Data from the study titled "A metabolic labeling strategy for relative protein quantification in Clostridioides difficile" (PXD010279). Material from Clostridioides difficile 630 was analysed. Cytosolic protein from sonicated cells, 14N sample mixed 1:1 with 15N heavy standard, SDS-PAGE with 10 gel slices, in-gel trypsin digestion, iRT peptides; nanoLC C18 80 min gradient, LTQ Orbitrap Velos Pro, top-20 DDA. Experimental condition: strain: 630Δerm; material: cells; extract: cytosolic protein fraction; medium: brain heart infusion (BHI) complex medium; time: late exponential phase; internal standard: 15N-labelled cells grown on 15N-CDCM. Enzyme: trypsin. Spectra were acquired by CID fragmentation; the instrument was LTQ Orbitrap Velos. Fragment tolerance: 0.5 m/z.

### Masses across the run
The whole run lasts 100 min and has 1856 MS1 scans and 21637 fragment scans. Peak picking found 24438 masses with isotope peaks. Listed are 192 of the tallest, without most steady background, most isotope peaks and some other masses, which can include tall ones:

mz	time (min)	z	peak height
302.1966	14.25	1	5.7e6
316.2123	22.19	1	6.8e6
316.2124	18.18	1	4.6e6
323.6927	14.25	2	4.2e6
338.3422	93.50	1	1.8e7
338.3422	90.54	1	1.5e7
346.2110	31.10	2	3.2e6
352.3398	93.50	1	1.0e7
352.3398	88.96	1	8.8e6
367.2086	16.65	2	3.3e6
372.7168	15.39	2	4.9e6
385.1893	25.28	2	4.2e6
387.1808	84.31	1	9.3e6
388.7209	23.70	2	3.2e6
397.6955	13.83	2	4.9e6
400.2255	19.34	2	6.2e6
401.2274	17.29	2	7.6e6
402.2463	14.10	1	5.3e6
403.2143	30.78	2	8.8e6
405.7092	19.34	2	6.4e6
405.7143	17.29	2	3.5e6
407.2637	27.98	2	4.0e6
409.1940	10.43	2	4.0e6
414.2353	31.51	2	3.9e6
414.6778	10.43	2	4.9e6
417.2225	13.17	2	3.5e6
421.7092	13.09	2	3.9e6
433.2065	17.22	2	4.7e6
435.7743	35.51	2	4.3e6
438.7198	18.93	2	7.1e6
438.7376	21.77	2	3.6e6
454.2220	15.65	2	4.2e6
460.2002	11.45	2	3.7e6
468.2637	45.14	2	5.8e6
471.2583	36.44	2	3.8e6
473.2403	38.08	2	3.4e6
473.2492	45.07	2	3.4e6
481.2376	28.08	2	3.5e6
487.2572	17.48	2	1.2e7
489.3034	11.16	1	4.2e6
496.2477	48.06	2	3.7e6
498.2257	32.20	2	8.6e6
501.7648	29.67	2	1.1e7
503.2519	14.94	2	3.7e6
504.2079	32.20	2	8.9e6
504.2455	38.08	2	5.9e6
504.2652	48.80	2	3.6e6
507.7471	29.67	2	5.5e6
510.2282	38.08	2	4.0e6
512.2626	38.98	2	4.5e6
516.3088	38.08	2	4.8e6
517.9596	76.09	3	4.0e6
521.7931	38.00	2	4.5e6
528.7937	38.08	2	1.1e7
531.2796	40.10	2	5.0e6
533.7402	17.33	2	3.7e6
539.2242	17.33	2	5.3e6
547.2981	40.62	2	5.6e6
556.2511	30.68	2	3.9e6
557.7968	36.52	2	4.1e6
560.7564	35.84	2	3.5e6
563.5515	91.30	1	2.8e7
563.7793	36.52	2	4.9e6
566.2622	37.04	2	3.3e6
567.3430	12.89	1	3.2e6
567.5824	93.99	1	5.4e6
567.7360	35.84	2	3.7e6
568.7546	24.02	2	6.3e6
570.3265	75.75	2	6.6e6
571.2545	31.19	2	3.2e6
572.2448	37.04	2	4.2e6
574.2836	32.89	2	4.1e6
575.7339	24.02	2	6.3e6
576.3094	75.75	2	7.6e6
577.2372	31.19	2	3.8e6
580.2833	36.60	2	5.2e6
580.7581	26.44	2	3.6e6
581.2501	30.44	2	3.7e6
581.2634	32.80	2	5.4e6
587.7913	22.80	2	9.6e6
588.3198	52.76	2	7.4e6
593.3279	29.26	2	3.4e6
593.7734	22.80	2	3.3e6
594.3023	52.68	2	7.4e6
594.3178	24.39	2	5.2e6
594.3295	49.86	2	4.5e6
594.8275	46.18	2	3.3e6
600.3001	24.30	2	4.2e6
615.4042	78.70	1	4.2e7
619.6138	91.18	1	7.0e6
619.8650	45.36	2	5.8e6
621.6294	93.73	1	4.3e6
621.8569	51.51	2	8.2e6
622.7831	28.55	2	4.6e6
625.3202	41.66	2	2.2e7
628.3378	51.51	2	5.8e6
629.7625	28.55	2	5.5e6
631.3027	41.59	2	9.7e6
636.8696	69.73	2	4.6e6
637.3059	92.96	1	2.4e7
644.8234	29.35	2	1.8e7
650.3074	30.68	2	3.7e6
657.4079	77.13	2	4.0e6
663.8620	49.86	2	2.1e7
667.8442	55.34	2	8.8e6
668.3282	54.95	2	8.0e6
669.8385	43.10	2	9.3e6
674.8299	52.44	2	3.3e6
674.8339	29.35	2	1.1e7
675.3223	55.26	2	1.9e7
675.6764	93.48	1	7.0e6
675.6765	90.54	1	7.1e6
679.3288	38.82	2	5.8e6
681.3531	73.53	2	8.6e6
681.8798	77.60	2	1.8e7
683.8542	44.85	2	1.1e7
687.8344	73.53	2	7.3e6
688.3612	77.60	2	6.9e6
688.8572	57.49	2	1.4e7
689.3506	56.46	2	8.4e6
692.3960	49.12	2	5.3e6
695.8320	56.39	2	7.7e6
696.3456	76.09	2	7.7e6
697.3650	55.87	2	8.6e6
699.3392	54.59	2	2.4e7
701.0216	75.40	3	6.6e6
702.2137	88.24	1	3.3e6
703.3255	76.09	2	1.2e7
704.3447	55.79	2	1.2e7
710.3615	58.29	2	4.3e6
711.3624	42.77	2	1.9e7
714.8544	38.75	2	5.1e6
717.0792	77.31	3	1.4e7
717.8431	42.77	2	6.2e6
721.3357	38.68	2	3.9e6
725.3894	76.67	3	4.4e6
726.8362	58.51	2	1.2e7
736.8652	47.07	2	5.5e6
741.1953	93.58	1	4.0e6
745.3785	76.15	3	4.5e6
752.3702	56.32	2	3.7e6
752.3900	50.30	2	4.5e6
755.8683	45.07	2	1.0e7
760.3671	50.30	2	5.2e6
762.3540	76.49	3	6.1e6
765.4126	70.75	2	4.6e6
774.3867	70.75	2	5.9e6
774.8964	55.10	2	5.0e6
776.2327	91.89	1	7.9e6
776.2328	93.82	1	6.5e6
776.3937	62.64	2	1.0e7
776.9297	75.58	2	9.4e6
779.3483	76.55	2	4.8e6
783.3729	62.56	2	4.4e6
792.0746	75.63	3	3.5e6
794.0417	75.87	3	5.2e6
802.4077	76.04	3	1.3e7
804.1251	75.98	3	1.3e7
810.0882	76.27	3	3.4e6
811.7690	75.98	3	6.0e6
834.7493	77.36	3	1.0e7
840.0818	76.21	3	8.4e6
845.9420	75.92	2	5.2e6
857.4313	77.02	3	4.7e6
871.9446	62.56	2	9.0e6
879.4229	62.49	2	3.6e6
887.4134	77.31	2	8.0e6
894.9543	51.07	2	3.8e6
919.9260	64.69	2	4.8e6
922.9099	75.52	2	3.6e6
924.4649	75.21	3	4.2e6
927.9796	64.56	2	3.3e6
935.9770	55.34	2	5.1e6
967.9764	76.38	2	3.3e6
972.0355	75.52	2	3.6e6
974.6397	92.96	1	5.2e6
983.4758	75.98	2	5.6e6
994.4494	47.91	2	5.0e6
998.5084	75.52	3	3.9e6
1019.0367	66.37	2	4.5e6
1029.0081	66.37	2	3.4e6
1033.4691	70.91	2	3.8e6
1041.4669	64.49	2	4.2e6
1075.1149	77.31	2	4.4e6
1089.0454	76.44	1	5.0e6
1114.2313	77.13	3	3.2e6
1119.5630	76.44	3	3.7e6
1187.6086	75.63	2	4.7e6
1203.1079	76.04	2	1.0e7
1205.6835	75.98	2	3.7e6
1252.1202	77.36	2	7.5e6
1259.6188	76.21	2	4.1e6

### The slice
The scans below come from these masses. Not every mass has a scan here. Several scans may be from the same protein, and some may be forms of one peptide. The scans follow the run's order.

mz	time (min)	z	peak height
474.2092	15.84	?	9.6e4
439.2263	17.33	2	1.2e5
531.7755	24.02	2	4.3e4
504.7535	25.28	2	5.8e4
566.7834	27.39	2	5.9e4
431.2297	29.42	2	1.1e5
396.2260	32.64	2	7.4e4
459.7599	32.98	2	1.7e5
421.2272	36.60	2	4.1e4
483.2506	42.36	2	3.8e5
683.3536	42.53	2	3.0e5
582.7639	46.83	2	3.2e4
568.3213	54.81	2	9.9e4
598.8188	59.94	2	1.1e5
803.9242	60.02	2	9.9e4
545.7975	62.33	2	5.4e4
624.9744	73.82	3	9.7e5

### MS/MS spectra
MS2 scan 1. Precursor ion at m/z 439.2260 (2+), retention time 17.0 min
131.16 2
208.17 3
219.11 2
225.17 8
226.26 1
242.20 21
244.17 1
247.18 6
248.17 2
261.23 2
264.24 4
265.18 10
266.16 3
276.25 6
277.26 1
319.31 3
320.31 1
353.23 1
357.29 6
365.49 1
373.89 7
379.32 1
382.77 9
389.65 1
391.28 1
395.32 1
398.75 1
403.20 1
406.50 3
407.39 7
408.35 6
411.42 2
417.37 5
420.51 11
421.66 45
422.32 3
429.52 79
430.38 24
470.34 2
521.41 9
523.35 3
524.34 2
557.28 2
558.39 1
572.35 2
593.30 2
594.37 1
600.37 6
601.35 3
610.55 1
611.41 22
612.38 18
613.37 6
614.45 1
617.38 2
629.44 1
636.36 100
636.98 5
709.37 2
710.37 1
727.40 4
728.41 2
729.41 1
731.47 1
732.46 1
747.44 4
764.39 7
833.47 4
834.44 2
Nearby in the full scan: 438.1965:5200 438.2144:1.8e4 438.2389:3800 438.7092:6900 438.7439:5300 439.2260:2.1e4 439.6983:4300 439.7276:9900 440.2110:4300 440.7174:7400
Rank 1: LQDIM(+15.99)NK (confidence 0.99)
Source protein: DNA helicase, UvrD/REP type (CD630_13300, Q18BJ7)
Annotation:
- y2, 261.23
- y4, 521.41
- y5, 636.36
- y6, 764.39
- y6^2, 382.77
- b2, 242.20
- b3, 357.29
- b5, 617.38
- y6-17, 747.44
- b2-17, 225.17
- b5-17, 600.37
- b5-17 13C, 601.35

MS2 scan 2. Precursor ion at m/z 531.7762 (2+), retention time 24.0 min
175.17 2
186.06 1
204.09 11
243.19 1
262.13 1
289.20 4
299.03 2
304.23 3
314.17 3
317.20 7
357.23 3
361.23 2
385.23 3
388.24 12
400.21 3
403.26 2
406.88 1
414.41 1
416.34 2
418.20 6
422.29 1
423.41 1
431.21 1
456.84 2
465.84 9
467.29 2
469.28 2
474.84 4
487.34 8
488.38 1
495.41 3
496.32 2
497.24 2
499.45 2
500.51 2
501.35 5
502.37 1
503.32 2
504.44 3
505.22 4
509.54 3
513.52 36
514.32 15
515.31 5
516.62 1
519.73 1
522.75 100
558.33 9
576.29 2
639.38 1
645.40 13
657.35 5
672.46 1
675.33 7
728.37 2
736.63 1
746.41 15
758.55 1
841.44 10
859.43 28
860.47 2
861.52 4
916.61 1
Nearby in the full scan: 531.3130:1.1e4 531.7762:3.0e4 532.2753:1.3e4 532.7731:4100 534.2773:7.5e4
Rank 1: GGSDTSAVAIGK (confidence 0.99)
Source protein: Aspartokinase (dapG, Q18BI5)
Annotation:
- y2, 204.09
- y4, 388.24
- y5, 487.34
- y6, 558.33
- y7, 645.40
- y8, 746.41
- y9, 861.52
- y10^2, 474.84
- b5, 418.20
- b6, 505.22
- b7, 576.29
- b8, 675.33
- b10, 859.43
- y7-18^2, 314.17
- y10-18^2, 465.84
- b5-18, 400.21
- b8-18, 657.35
- b10-18, 841.44
- a4, 289.20
- parent-18^2, 522.75
- y5 13C, 488.38
- b10 13C, 860.47

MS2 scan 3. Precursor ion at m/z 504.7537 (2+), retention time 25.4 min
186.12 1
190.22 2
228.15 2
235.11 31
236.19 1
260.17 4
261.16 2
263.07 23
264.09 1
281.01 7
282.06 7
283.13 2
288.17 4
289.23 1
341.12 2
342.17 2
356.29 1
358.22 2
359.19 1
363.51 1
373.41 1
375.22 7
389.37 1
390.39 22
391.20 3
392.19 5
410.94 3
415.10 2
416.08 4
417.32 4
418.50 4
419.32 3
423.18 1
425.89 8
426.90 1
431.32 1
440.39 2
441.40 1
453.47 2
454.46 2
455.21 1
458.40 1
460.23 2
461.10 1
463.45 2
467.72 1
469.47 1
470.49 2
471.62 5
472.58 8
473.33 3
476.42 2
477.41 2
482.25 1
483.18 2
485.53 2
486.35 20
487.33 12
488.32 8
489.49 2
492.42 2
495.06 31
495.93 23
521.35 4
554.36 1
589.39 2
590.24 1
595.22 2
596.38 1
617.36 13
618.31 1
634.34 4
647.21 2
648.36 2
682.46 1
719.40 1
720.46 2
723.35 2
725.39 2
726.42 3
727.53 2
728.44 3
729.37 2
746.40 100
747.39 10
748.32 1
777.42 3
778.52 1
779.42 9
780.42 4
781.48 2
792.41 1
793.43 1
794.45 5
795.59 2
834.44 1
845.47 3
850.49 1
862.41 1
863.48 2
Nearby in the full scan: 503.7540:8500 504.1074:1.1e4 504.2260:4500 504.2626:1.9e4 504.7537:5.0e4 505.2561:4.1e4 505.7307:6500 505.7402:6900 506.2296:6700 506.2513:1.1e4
Rank 1: YVEELNNK (confidence 0.99)
Source protein: Alpha-1,4 glucan phosphorylase (glgP, A0AAX3H4M3)
Annotation:
- y3, 375.22
- y5, 617.36
- y6, 746.40
- b2, 263.07
- b3, 392.19
- b4, 521.35
- b5, 634.34
- y6-18, 728.44
- a2, 235.11
- y5 13C, 618.31
- y6 13C, 747.39

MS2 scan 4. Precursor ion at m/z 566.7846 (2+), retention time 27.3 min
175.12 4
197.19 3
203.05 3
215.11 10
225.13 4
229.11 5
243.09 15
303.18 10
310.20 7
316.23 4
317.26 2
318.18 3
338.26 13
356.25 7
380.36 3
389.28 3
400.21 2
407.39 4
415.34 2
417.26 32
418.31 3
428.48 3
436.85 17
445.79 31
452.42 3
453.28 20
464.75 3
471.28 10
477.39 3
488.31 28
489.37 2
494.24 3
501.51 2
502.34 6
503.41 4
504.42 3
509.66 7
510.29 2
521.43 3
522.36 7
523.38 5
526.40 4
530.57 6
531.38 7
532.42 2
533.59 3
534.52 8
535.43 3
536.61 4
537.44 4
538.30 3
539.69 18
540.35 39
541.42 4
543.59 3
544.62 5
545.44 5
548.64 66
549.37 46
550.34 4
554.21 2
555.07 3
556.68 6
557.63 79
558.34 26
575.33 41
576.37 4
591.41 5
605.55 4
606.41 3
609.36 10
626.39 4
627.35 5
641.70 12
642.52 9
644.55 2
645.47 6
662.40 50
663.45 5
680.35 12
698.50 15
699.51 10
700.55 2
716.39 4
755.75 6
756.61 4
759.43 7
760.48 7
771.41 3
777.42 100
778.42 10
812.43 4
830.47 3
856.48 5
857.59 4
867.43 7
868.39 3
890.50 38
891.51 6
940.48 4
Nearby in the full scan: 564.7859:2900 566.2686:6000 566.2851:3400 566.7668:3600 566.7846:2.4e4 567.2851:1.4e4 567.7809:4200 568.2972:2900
Rank 1: ELIDSSANQR (confidence 0.99)
Source protein: Type IV pilus transporter system,ATP-binding (CD630_35120, Q181B0)
Annotation:
- y1, 175.12
- y2, 303.18
- y3, 417.26
- y4, 488.31
- y5, 575.33
- y6, 662.40
- y7, 777.42
- y8, 890.50
- y8^2, 445.79
- b2, 243.09
- b3, 356.25
- b4, 471.28
- b7, 716.39
- b8, 830.47
- y3-17, 400.21
- y7-18, 759.43
- y8-18^2, 436.85
- b2-18, 225.13
- b3-18, 338.26
- b4-18, 453.28
- b5-18, 540.35
- b6-18, 627.35
- b8-18, 812.43
- b9-18, 940.48
- a2, 215.11
- parent-18^2, 557.63
- y3 13C, 418.31
- y4 13C, 489.37
- b5-18 13C, 541.42
- y5 13C, 576.37
- y6 13C, 663.45
- y7 13C, 778.42
- y8 13C, 891.51

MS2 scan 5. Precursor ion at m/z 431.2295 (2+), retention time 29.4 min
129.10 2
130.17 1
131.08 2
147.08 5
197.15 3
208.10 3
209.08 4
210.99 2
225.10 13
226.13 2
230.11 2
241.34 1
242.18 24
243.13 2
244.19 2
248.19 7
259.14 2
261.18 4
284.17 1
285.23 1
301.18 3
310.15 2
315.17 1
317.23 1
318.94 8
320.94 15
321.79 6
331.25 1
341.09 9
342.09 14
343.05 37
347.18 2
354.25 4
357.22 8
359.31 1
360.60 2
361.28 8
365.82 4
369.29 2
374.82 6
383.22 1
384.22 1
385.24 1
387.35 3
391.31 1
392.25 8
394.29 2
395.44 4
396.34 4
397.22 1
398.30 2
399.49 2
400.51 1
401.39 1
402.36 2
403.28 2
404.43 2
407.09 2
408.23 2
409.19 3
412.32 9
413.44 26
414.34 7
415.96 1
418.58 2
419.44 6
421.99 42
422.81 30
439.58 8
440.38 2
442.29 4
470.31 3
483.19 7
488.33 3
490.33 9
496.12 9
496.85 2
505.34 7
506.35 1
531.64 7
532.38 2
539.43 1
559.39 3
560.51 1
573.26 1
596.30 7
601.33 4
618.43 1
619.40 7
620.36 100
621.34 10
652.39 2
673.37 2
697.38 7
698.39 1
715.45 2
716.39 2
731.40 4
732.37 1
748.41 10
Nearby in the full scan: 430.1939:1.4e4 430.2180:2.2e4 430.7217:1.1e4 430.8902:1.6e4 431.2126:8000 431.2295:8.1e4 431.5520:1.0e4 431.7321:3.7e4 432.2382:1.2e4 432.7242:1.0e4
Against scan 1, this peptide measures about 15.99 Da lighter. The peaks in common include scan 1's b2, b3 and y2. Moved by the same mass: that scan's b5 to 601.33, y4 to 505.34, y5 to 620.36, y6 to 748.41.
Rank 1: LQDIMNK (confidence 0.99)
Source protein: DNA helicase, UvrD/REP type (CD630_13300, Q18BJ7)
Annotation:
- y1, 147.08
- y2, 261.18
- y3, 392.25
- y4, 505.34
- y5, 620.36
- y6, 748.41
- b2, 242.18
- b3, 357.22
- b4, 470.31
- b5, 601.33
- y4-17, 488.33
- y6-17, 731.40
- b2-17, 225.10
- b6-18, 697.38
- a4, 442.29
- parent-18^2, 421.99
- y4 13C, 506.35
- y5 13C, 621.34
- y6-17 13C, 732.37

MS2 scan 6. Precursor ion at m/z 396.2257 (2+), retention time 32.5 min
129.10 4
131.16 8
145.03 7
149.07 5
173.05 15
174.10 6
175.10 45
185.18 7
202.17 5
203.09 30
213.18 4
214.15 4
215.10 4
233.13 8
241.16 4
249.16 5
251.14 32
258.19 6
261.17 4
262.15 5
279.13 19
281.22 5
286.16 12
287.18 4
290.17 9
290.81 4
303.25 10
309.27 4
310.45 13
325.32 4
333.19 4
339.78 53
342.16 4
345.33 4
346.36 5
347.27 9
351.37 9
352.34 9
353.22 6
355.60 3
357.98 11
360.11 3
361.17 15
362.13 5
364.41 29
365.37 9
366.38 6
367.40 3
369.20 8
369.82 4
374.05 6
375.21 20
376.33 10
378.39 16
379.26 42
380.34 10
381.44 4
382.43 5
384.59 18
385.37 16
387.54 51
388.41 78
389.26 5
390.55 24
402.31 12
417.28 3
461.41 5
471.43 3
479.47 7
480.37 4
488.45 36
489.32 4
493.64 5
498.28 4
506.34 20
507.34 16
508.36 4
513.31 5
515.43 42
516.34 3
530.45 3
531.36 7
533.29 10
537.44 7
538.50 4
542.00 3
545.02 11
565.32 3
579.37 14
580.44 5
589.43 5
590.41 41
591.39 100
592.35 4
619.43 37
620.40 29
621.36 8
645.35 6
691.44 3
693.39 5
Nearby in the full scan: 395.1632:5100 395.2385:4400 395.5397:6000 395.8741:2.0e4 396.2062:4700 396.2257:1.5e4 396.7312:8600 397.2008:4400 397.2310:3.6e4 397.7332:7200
Rank 1: TAIMLSR (confidence 0.95)
Source protein: DNA helicase, UvrD/REP type (CD630_13300, Q18BJ7)
Annotation:
- y1, 175.10
- y2, 262.15
- y3, 375.21
- y4, 506.34
- y5, 619.43
- b2, 173.05
- b3, 286.16
- b4, 417.28
- a2, 145.03
- a3, 258.19
- parent-18^2, 387.54

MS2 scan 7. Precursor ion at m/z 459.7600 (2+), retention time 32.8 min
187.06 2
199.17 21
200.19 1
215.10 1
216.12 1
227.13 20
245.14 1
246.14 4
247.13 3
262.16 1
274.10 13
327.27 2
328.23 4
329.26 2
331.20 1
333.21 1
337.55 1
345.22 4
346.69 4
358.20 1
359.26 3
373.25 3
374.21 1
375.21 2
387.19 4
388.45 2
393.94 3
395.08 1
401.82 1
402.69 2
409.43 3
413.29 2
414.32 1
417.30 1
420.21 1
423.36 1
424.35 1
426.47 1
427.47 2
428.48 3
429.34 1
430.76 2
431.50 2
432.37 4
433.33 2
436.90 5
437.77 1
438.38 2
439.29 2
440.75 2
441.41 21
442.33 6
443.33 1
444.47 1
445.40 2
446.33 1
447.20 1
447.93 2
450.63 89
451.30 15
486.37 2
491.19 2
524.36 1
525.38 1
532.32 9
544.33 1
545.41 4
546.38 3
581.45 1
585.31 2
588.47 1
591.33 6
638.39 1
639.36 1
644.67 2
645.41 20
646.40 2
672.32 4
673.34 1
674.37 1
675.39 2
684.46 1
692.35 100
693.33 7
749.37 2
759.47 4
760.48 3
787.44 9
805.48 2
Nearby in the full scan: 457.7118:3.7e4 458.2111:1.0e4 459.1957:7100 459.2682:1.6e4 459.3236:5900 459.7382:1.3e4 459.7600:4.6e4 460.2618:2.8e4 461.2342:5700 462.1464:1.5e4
Rank 1: LITESKDI (confidence 0.99)
Source protein: DNA helicase, UvrD/REP type (CD630_13300, Q18BJ7)
Annotation:
- y2, 247.13
- y5, 591.33
- y6, 692.35
- y6^2, 346.69
- y7, 805.48
- b2, 227.13
- b3, 328.23
- b6, 672.32
- b7, 787.44
- y6-17, 675.39
- b4-18, 439.29
- a2, 199.17
- a7, 759.47
- parent-18^2, 450.63
- b6 13C, 673.34
- y6 13C, 693.33

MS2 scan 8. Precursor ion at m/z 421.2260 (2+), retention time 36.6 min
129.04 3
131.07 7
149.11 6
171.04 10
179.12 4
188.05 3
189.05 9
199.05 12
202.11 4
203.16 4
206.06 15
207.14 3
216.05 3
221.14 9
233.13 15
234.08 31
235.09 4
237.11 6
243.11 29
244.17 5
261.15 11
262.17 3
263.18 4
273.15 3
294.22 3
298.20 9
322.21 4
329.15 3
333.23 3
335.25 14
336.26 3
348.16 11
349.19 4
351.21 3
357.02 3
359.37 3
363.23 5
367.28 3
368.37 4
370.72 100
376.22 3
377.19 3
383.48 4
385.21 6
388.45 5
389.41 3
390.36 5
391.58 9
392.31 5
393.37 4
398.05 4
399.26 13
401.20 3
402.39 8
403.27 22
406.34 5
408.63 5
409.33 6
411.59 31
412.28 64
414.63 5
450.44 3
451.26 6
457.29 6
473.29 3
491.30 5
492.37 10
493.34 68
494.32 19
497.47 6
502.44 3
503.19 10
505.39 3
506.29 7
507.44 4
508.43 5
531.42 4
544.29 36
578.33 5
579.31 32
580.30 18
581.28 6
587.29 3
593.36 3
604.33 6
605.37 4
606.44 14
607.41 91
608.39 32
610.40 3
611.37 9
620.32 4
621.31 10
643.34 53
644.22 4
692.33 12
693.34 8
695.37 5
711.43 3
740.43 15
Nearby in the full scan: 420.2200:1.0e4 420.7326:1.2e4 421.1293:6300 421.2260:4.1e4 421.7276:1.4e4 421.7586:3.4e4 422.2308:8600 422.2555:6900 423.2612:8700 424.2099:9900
Rank 1: TPVSYFK (confidence 0.98)
Source protein: Aminotransferase (aspB, Q18BK6)
Annotation:
- y2, 294.22
- y3, 457.29
- y4, 544.29
- y5, 643.34
- y6, 740.43
- y6^2, 370.72
- b2, 199.05
- b3, 298.20
- b4, 385.21
- b6, 695.37
- b4-18, 367.28
- a2, 171.04
- parent-18^2, 412.28
- y5 13C, 644.22

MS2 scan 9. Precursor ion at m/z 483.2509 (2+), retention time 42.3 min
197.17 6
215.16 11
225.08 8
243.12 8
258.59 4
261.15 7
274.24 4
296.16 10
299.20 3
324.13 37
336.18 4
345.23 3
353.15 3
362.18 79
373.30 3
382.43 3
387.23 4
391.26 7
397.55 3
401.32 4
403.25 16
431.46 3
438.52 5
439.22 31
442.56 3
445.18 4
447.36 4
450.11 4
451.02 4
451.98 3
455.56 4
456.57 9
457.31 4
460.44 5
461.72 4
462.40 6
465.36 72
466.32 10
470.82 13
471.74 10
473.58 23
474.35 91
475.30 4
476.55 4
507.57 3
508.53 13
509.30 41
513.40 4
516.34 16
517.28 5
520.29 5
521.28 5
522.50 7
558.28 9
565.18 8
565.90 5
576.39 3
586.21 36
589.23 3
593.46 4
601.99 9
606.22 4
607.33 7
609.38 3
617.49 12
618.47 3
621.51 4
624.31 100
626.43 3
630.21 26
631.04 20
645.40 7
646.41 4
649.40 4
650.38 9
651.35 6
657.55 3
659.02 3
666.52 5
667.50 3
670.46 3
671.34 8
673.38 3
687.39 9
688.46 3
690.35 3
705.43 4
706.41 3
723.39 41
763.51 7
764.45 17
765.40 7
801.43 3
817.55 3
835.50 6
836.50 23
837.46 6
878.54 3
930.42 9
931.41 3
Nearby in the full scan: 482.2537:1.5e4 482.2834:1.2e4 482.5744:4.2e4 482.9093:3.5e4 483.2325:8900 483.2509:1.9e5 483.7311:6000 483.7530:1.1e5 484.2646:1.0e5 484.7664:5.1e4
Rank 1: EIVDFTNK (confidence 0.99)
Source protein: DNA helicase, UvrD/REP type (CD630_13300, Q18BJ7)
Annotation:
- y2, 261.15
- y3, 362.18
- y4, 509.30
- y5, 624.31
- y6, 723.39
- y7, 836.50
- b4, 457.31
- y3-17, 345.23
- y5-17, 607.33
- b2-18, 225.08
- b3-18, 324.13
- b4-18, 439.22
- b5-18, 586.21
- b6-18, 687.39
- b7-18, 801.43
- a2, 215.16
- parent-18^2, 474.35
- b6-18 13C, 688.46
- y7 13C, 837.46

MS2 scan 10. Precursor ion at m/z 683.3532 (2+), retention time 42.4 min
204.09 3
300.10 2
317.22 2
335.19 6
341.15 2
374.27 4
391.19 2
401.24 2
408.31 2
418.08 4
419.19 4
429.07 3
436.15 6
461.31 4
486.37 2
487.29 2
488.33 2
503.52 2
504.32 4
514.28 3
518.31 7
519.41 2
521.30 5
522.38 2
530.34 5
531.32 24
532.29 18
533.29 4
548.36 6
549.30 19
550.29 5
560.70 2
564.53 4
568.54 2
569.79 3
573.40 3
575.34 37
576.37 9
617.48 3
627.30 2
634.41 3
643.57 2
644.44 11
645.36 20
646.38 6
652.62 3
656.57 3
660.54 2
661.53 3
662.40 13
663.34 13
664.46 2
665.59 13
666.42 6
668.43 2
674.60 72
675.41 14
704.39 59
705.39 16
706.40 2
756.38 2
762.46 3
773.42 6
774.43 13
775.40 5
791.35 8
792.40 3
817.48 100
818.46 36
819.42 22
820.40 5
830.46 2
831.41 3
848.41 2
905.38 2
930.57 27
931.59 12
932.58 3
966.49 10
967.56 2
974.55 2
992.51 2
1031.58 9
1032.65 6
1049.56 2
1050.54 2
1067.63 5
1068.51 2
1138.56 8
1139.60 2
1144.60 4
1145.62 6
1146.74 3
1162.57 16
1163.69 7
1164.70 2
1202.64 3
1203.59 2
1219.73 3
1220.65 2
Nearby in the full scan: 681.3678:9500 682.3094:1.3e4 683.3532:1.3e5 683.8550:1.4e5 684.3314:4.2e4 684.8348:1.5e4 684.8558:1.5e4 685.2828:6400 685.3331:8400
Rank 1: YGNTLIEGGSGIGK (confidence 0.99)
Source protein: DNA helicase, UvrD/REP type (CD630_13300, Q18BJ7)
Annotation:
- y4, 374.27
- y5, 461.31
- y6, 518.31
- y7, 575.34
- y8, 704.39
- y9, 817.48
- y10, 930.57
- y11, 1031.58
- b3, 335.19
- b4, 436.15
- b5, 549.30
- b6, 662.40
- b7, 791.35
- b8, 848.41
- b10, 992.51
- b11, 1049.56
- b12, 1162.57
- b13, 1219.73
- b5-18, 531.32
- b6-18, 644.44
- b6-17, 645.36
- b7-18, 773.42
- b7-17, 774.43
- b8-18, 830.46
- b8-17, 831.41
- b12-18, 1144.60
- a5, 521.30
- a6, 634.41
- parent-18^2, 674.60
- y6 13C, 519.41
- b5 13C, 550.29
- y7 13C, 576.37
- b6-17 13C, 646.38
- y8 13C, 705.39
- b7-17 13C, 775.40
- b7 13C, 792.40
- y9 13C, 818.46
- y10 13C, 931.59
- y11 13C, 1032.65
- b11 13C, 1050.54
- b12 13C, 1163.69
- b13 13C, 1220.65

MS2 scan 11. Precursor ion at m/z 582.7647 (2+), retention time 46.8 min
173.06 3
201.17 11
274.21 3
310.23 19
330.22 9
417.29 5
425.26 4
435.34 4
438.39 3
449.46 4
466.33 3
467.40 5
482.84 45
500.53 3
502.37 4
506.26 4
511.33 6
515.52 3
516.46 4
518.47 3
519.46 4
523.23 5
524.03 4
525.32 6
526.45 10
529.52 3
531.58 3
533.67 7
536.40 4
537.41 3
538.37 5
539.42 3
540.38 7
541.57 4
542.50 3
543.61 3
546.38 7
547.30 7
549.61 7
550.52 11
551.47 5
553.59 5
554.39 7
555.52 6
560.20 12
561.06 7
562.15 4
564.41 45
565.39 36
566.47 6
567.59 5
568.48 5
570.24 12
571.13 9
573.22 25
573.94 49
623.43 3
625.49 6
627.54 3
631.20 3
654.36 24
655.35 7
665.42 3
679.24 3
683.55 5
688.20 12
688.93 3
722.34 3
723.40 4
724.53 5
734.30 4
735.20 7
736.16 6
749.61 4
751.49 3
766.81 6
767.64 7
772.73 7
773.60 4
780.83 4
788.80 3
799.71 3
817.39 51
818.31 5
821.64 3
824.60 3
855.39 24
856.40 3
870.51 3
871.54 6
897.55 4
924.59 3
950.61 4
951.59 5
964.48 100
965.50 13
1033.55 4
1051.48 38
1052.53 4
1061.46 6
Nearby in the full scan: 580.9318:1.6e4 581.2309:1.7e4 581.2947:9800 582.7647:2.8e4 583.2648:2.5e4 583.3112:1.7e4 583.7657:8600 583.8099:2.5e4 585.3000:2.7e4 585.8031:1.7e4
Rank 1: ISFYNDDYK (confidence 0.99)
Source protein: DNA helicase, UvrD/REP type (CD630_13300, Q18BJ7)
Annotation:
- y2, 310.23
- y3, 425.26
- y5, 654.36
- y6, 817.39
- y7, 964.48
- y7^2, 482.84
- y8, 1051.48
- y8^2, 526.45
- b2, 201.17
- b4, 511.33
- b7, 855.39
- y4-17, 523.23
- y8-18, 1033.55
- b3-18, 330.22
- b6-18, 722.34
- b6-17, 723.40
- parent-18^2, 573.94
- y5 13C, 655.35
- y6 13C, 818.31
- b7 13C, 856.40
- y7 13C, 965.50
- y8 13C, 1052.53

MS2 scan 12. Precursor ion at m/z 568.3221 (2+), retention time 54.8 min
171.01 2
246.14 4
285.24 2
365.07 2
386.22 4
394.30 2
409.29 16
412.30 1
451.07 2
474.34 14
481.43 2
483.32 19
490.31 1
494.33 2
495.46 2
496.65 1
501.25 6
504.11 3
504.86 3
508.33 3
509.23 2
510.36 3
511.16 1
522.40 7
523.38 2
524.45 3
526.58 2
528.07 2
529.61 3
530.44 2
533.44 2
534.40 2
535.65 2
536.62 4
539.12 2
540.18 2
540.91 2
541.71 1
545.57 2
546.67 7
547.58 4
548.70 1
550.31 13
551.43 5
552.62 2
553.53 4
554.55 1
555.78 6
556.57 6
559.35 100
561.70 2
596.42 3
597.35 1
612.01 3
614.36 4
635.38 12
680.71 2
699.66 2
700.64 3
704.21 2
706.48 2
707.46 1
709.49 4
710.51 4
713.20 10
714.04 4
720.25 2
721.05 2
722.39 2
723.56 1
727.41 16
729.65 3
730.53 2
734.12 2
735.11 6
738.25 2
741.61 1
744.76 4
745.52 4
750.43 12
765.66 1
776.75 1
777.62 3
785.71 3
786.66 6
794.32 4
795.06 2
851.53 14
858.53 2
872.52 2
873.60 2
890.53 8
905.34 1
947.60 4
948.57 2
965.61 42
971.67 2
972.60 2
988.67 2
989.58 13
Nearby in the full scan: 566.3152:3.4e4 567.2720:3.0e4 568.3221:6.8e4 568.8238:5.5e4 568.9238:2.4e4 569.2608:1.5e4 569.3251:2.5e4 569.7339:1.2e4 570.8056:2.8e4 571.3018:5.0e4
Rank 1: GINTDLLYVK (confidence 0.99)
Source protein: DNA helicase, UvrD/REP type (CD630_13300, Q18BJ7)
Annotation:
- y2, 246.14
- y3, 409.29
- y4, 522.40
- y5, 635.38
- y6, 750.43
- y7, 851.53
- y8, 965.61
- b3, 285.24
- b4, 386.22
- b5, 501.25
- b6, 614.36
- b7, 727.41
- b8, 890.53
- b9, 989.58
- y8-18, 947.60
- y8-18^2, 474.34
- b6-18, 596.42
- b7-18, 709.49
- y8^2 or b5-18, 483.32
- parent-18^2, 559.35
- y4 13C, 523.38

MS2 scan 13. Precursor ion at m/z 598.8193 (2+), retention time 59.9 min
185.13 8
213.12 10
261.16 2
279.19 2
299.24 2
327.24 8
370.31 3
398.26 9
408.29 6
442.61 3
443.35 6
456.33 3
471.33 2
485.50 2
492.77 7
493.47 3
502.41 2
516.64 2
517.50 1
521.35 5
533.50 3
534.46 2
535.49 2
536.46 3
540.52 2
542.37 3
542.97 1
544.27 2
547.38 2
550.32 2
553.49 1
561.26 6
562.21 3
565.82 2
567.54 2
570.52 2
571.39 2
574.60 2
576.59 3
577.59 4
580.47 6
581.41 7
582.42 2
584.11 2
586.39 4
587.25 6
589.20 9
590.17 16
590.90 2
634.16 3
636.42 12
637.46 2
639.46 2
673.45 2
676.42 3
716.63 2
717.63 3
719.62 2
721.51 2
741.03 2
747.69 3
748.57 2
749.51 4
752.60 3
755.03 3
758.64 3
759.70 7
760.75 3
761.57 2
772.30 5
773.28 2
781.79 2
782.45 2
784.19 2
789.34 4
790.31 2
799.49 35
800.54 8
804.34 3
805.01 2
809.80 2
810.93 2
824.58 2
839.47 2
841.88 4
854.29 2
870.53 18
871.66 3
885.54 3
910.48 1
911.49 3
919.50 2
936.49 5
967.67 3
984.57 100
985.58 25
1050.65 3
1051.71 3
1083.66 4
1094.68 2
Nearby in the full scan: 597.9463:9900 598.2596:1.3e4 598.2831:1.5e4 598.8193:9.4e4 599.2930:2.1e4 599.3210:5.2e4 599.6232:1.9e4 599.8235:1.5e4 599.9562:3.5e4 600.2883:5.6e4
Rank 1: IVNAYDLFNK (confidence 0.99)
Source protein: Vitamin B12-dependent ribonucleotide reductase (CD630_12610, Q18BC3)
Annotation:
- y2, 261.16
- y3, 408.29
- y4, 521.35
- y5, 636.42
- y6, 799.49
- y7, 870.53
- y8, 984.57
- y9, 1083.66
- b2, 213.12
- b3, 327.24
- b4, 398.26
- b5, 561.26
- b6, 676.42
- b7, 789.34
- b8, 936.49
- b9, 1050.65
- y6-17, 782.45
- b5-17, 544.27
- a2, 185.13
- a4, 370.31
- parent-18^2, 590.17
- y5 13C, 637.46
- b7 13C, 790.31
- y6 13C, 800.54
- y7 13C, 871.66
- y8 13C, 985.58

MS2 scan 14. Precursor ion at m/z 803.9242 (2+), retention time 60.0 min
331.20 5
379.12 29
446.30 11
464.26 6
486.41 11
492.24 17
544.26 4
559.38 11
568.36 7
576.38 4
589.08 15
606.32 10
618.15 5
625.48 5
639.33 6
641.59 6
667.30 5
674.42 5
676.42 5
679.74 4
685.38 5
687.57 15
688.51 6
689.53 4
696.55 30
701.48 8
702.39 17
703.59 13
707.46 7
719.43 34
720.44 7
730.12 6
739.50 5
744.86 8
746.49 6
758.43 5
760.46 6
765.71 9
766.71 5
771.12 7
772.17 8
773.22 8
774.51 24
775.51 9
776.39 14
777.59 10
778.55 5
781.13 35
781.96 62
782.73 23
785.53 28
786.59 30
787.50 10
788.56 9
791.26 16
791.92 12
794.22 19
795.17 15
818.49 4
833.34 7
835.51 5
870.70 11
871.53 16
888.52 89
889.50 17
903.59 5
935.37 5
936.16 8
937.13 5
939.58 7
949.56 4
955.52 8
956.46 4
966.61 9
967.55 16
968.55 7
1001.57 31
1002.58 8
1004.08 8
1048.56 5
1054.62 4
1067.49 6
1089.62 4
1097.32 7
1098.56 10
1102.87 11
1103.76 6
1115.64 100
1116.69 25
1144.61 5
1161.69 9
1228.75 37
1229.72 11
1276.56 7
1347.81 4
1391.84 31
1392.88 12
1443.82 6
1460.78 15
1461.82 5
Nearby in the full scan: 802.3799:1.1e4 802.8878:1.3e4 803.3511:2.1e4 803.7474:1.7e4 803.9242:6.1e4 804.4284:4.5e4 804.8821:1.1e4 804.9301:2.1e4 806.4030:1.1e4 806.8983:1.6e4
Rank 1: SQYININSQLDALK (confidence 0.99)
Source protein: DNA helicase, UvrD/REP type (CD630_13300, Q18BJ7)
Annotation:
- y3, 331.20
- y4, 446.30
- y5, 559.38
- y7, 774.51
- y8, 888.52
- y9, 1001.57
- y10, 1115.64
- y11, 1228.75
- y12, 1391.84
- y12^2, 696.55
- y13^2, 760.46
- b3, 379.12
- b4, 492.24
- b5, 606.32
- b6, 719.43
- b7, 833.34
- b9, 1048.56
- b10, 1161.69
- b11, 1276.56
- b12, 1347.81
- b13, 1460.78
- y8-17, 871.53
- b6-18, 701.48
- b6-17, 702.39
- b10-17, 1144.61
- b13-17, 1443.82
- a4, 464.26
- y6 or y12-18^2, 687.57
- b6 13C, 720.44
- y7 13C, 775.51
- y8 13C, 889.50
- y9 13C, 1002.58
- y10 13C, 1116.69
- y11 13C, 1229.72
- y12 13C, 1392.88
- b13 13C, 1461.82

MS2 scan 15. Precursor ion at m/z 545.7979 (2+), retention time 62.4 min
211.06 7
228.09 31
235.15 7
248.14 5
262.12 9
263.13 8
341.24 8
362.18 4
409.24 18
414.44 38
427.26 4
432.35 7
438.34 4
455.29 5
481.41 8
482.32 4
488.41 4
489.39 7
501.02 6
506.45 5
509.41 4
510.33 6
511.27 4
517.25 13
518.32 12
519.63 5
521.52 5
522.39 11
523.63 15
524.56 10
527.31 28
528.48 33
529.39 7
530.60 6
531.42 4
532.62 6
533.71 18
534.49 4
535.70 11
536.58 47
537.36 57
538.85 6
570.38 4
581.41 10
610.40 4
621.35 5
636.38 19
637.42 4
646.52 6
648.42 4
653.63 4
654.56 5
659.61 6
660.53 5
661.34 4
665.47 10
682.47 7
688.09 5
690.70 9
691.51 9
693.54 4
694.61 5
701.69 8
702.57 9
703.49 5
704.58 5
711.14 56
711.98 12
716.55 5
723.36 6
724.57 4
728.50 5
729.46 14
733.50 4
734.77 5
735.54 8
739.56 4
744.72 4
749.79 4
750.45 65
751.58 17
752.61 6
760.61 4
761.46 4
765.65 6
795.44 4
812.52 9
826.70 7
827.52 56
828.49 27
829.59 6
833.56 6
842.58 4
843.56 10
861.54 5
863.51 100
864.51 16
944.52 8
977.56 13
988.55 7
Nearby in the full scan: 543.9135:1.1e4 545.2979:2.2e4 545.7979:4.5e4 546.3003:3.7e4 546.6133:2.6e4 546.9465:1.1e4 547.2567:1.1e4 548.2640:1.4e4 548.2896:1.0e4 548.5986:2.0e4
Rank 1: LNINNLFDK (confidence 0.99)
Source protein: Alpha-1,4 glucan phosphorylase (glgP, A0AAX3H4M3)
Annotation:
- y2, 262.12
- y3, 409.24
- y4, 522.39
- y5, 636.38
- y6, 750.45
- y7, 863.51
- y8, 977.56
- b2, 228.09
- b3, 341.24
- b4, 455.29
- b6, 682.47
- b8, 944.52
- b2-17, 211.06
- b4-17, 438.34
- b6-17, 665.47
- b7-17, 812.52
- parent-18^2, 536.58
- y5 13C, 637.42
- y6 13C, 751.58
- y7 13C, 864.51

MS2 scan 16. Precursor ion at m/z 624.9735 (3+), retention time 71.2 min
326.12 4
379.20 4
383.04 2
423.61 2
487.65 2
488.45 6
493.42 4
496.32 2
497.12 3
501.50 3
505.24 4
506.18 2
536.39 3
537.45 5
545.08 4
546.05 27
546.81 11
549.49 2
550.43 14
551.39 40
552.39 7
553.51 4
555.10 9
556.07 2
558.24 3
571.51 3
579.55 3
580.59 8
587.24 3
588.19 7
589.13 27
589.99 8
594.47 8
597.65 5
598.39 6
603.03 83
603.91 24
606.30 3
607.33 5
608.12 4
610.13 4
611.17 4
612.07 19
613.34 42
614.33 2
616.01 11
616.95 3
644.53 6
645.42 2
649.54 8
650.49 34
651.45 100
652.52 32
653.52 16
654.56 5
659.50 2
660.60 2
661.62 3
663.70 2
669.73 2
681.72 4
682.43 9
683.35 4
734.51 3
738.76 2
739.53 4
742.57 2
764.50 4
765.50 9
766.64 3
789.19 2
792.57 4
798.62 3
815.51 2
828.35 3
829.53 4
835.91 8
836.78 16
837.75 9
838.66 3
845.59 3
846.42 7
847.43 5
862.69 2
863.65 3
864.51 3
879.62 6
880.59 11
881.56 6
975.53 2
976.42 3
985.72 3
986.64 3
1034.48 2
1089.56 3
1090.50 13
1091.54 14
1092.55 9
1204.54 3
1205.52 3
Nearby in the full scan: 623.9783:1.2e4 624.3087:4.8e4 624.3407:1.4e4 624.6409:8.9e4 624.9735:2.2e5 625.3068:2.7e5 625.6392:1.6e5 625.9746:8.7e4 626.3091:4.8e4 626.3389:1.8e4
Rank 1: FFIENLNEDTKEM(+15.99)VK (confidence 0.65); else other (confidence 0.35)
Source protein: Vitamin B12-dependent ribonucleotide reductase (CD630_12610, Q18BC3), if the peptide is right
Annotation:
- y5, 650.49
- y9^2, 555.10
- y10^2, 612.07
- b5, 651.45
- b6, 764.50
- y9-18, 1091.54
- y10-18^2 or b10-18^2, 603.03
- b5 13C, 652.52
- y9-18 13C, 1092.55

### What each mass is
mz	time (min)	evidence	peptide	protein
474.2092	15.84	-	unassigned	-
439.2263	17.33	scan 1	LQDIM(+15.99)NK	DNA helicase, UvrD/REP type (Q18BJ7)
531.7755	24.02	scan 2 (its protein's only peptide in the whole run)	GGSDTSAVAIGK	dapG (rests on one peptide)
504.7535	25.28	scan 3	YVEELNNK	glgP
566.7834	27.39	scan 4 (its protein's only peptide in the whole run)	ELIDSSANQR	Type IV pilus transporter system,ATP-binding (Q181B0) (rests on one peptide)
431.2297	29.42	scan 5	LQDIMNK	DNA helicase, UvrD/REP type (Q18BJ7)
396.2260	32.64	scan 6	TAIMLSR	DNA helicase, UvrD/REP type (Q18BJ7)
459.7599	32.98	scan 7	LITESKDI	DNA helicase, UvrD/REP type (Q18BJ7)
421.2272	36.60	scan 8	TPVSYFK	aspB
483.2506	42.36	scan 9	EIVDFTNK	DNA helicase, UvrD/REP type (Q18BJ7)
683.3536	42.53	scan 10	YGNTLIEGGSGIGK	DNA helicase, UvrD/REP type (Q18BJ7)
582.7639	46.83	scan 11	ISFYNDDYK	DNA helicase, UvrD/REP type (Q18BJ7)
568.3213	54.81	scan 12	GINTDLLYVK	DNA helicase, UvrD/REP type (Q18BJ7)
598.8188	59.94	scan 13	IVNAYDLFNK	Vitamin B12-dependent ribonucleotide reductase (Q18BC3)
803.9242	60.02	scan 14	SQYININSQLDALK	DNA helicase, UvrD/REP type (Q18BJ7)
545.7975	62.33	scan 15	LNINNLFDK	glgP
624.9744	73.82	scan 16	FFIENLNEDTKEM(+15.99)VK (uncertain)	Vitamin B12-dependent ribonucleotide reductase (Q18BC3), if the peptide is right

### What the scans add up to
- Scans 1, 5, 6, 7, 9, 10, 11, 12 and 14: 8 peptides of DNA helicase, UvrD/REP type (CD630_13300, Q18BJ7). These scans cover residues 2-15, 42-51, 130-136, 179-187, 206-226, 387-394 and 586-593 of its 593 residues.
- Scans 3 and 15: 2 peptides of Alpha-1,4 glucan phosphorylase (glgP, A0AAX3H4M3). These scans cover residues 304-312 and 390-397 of its 806 residues.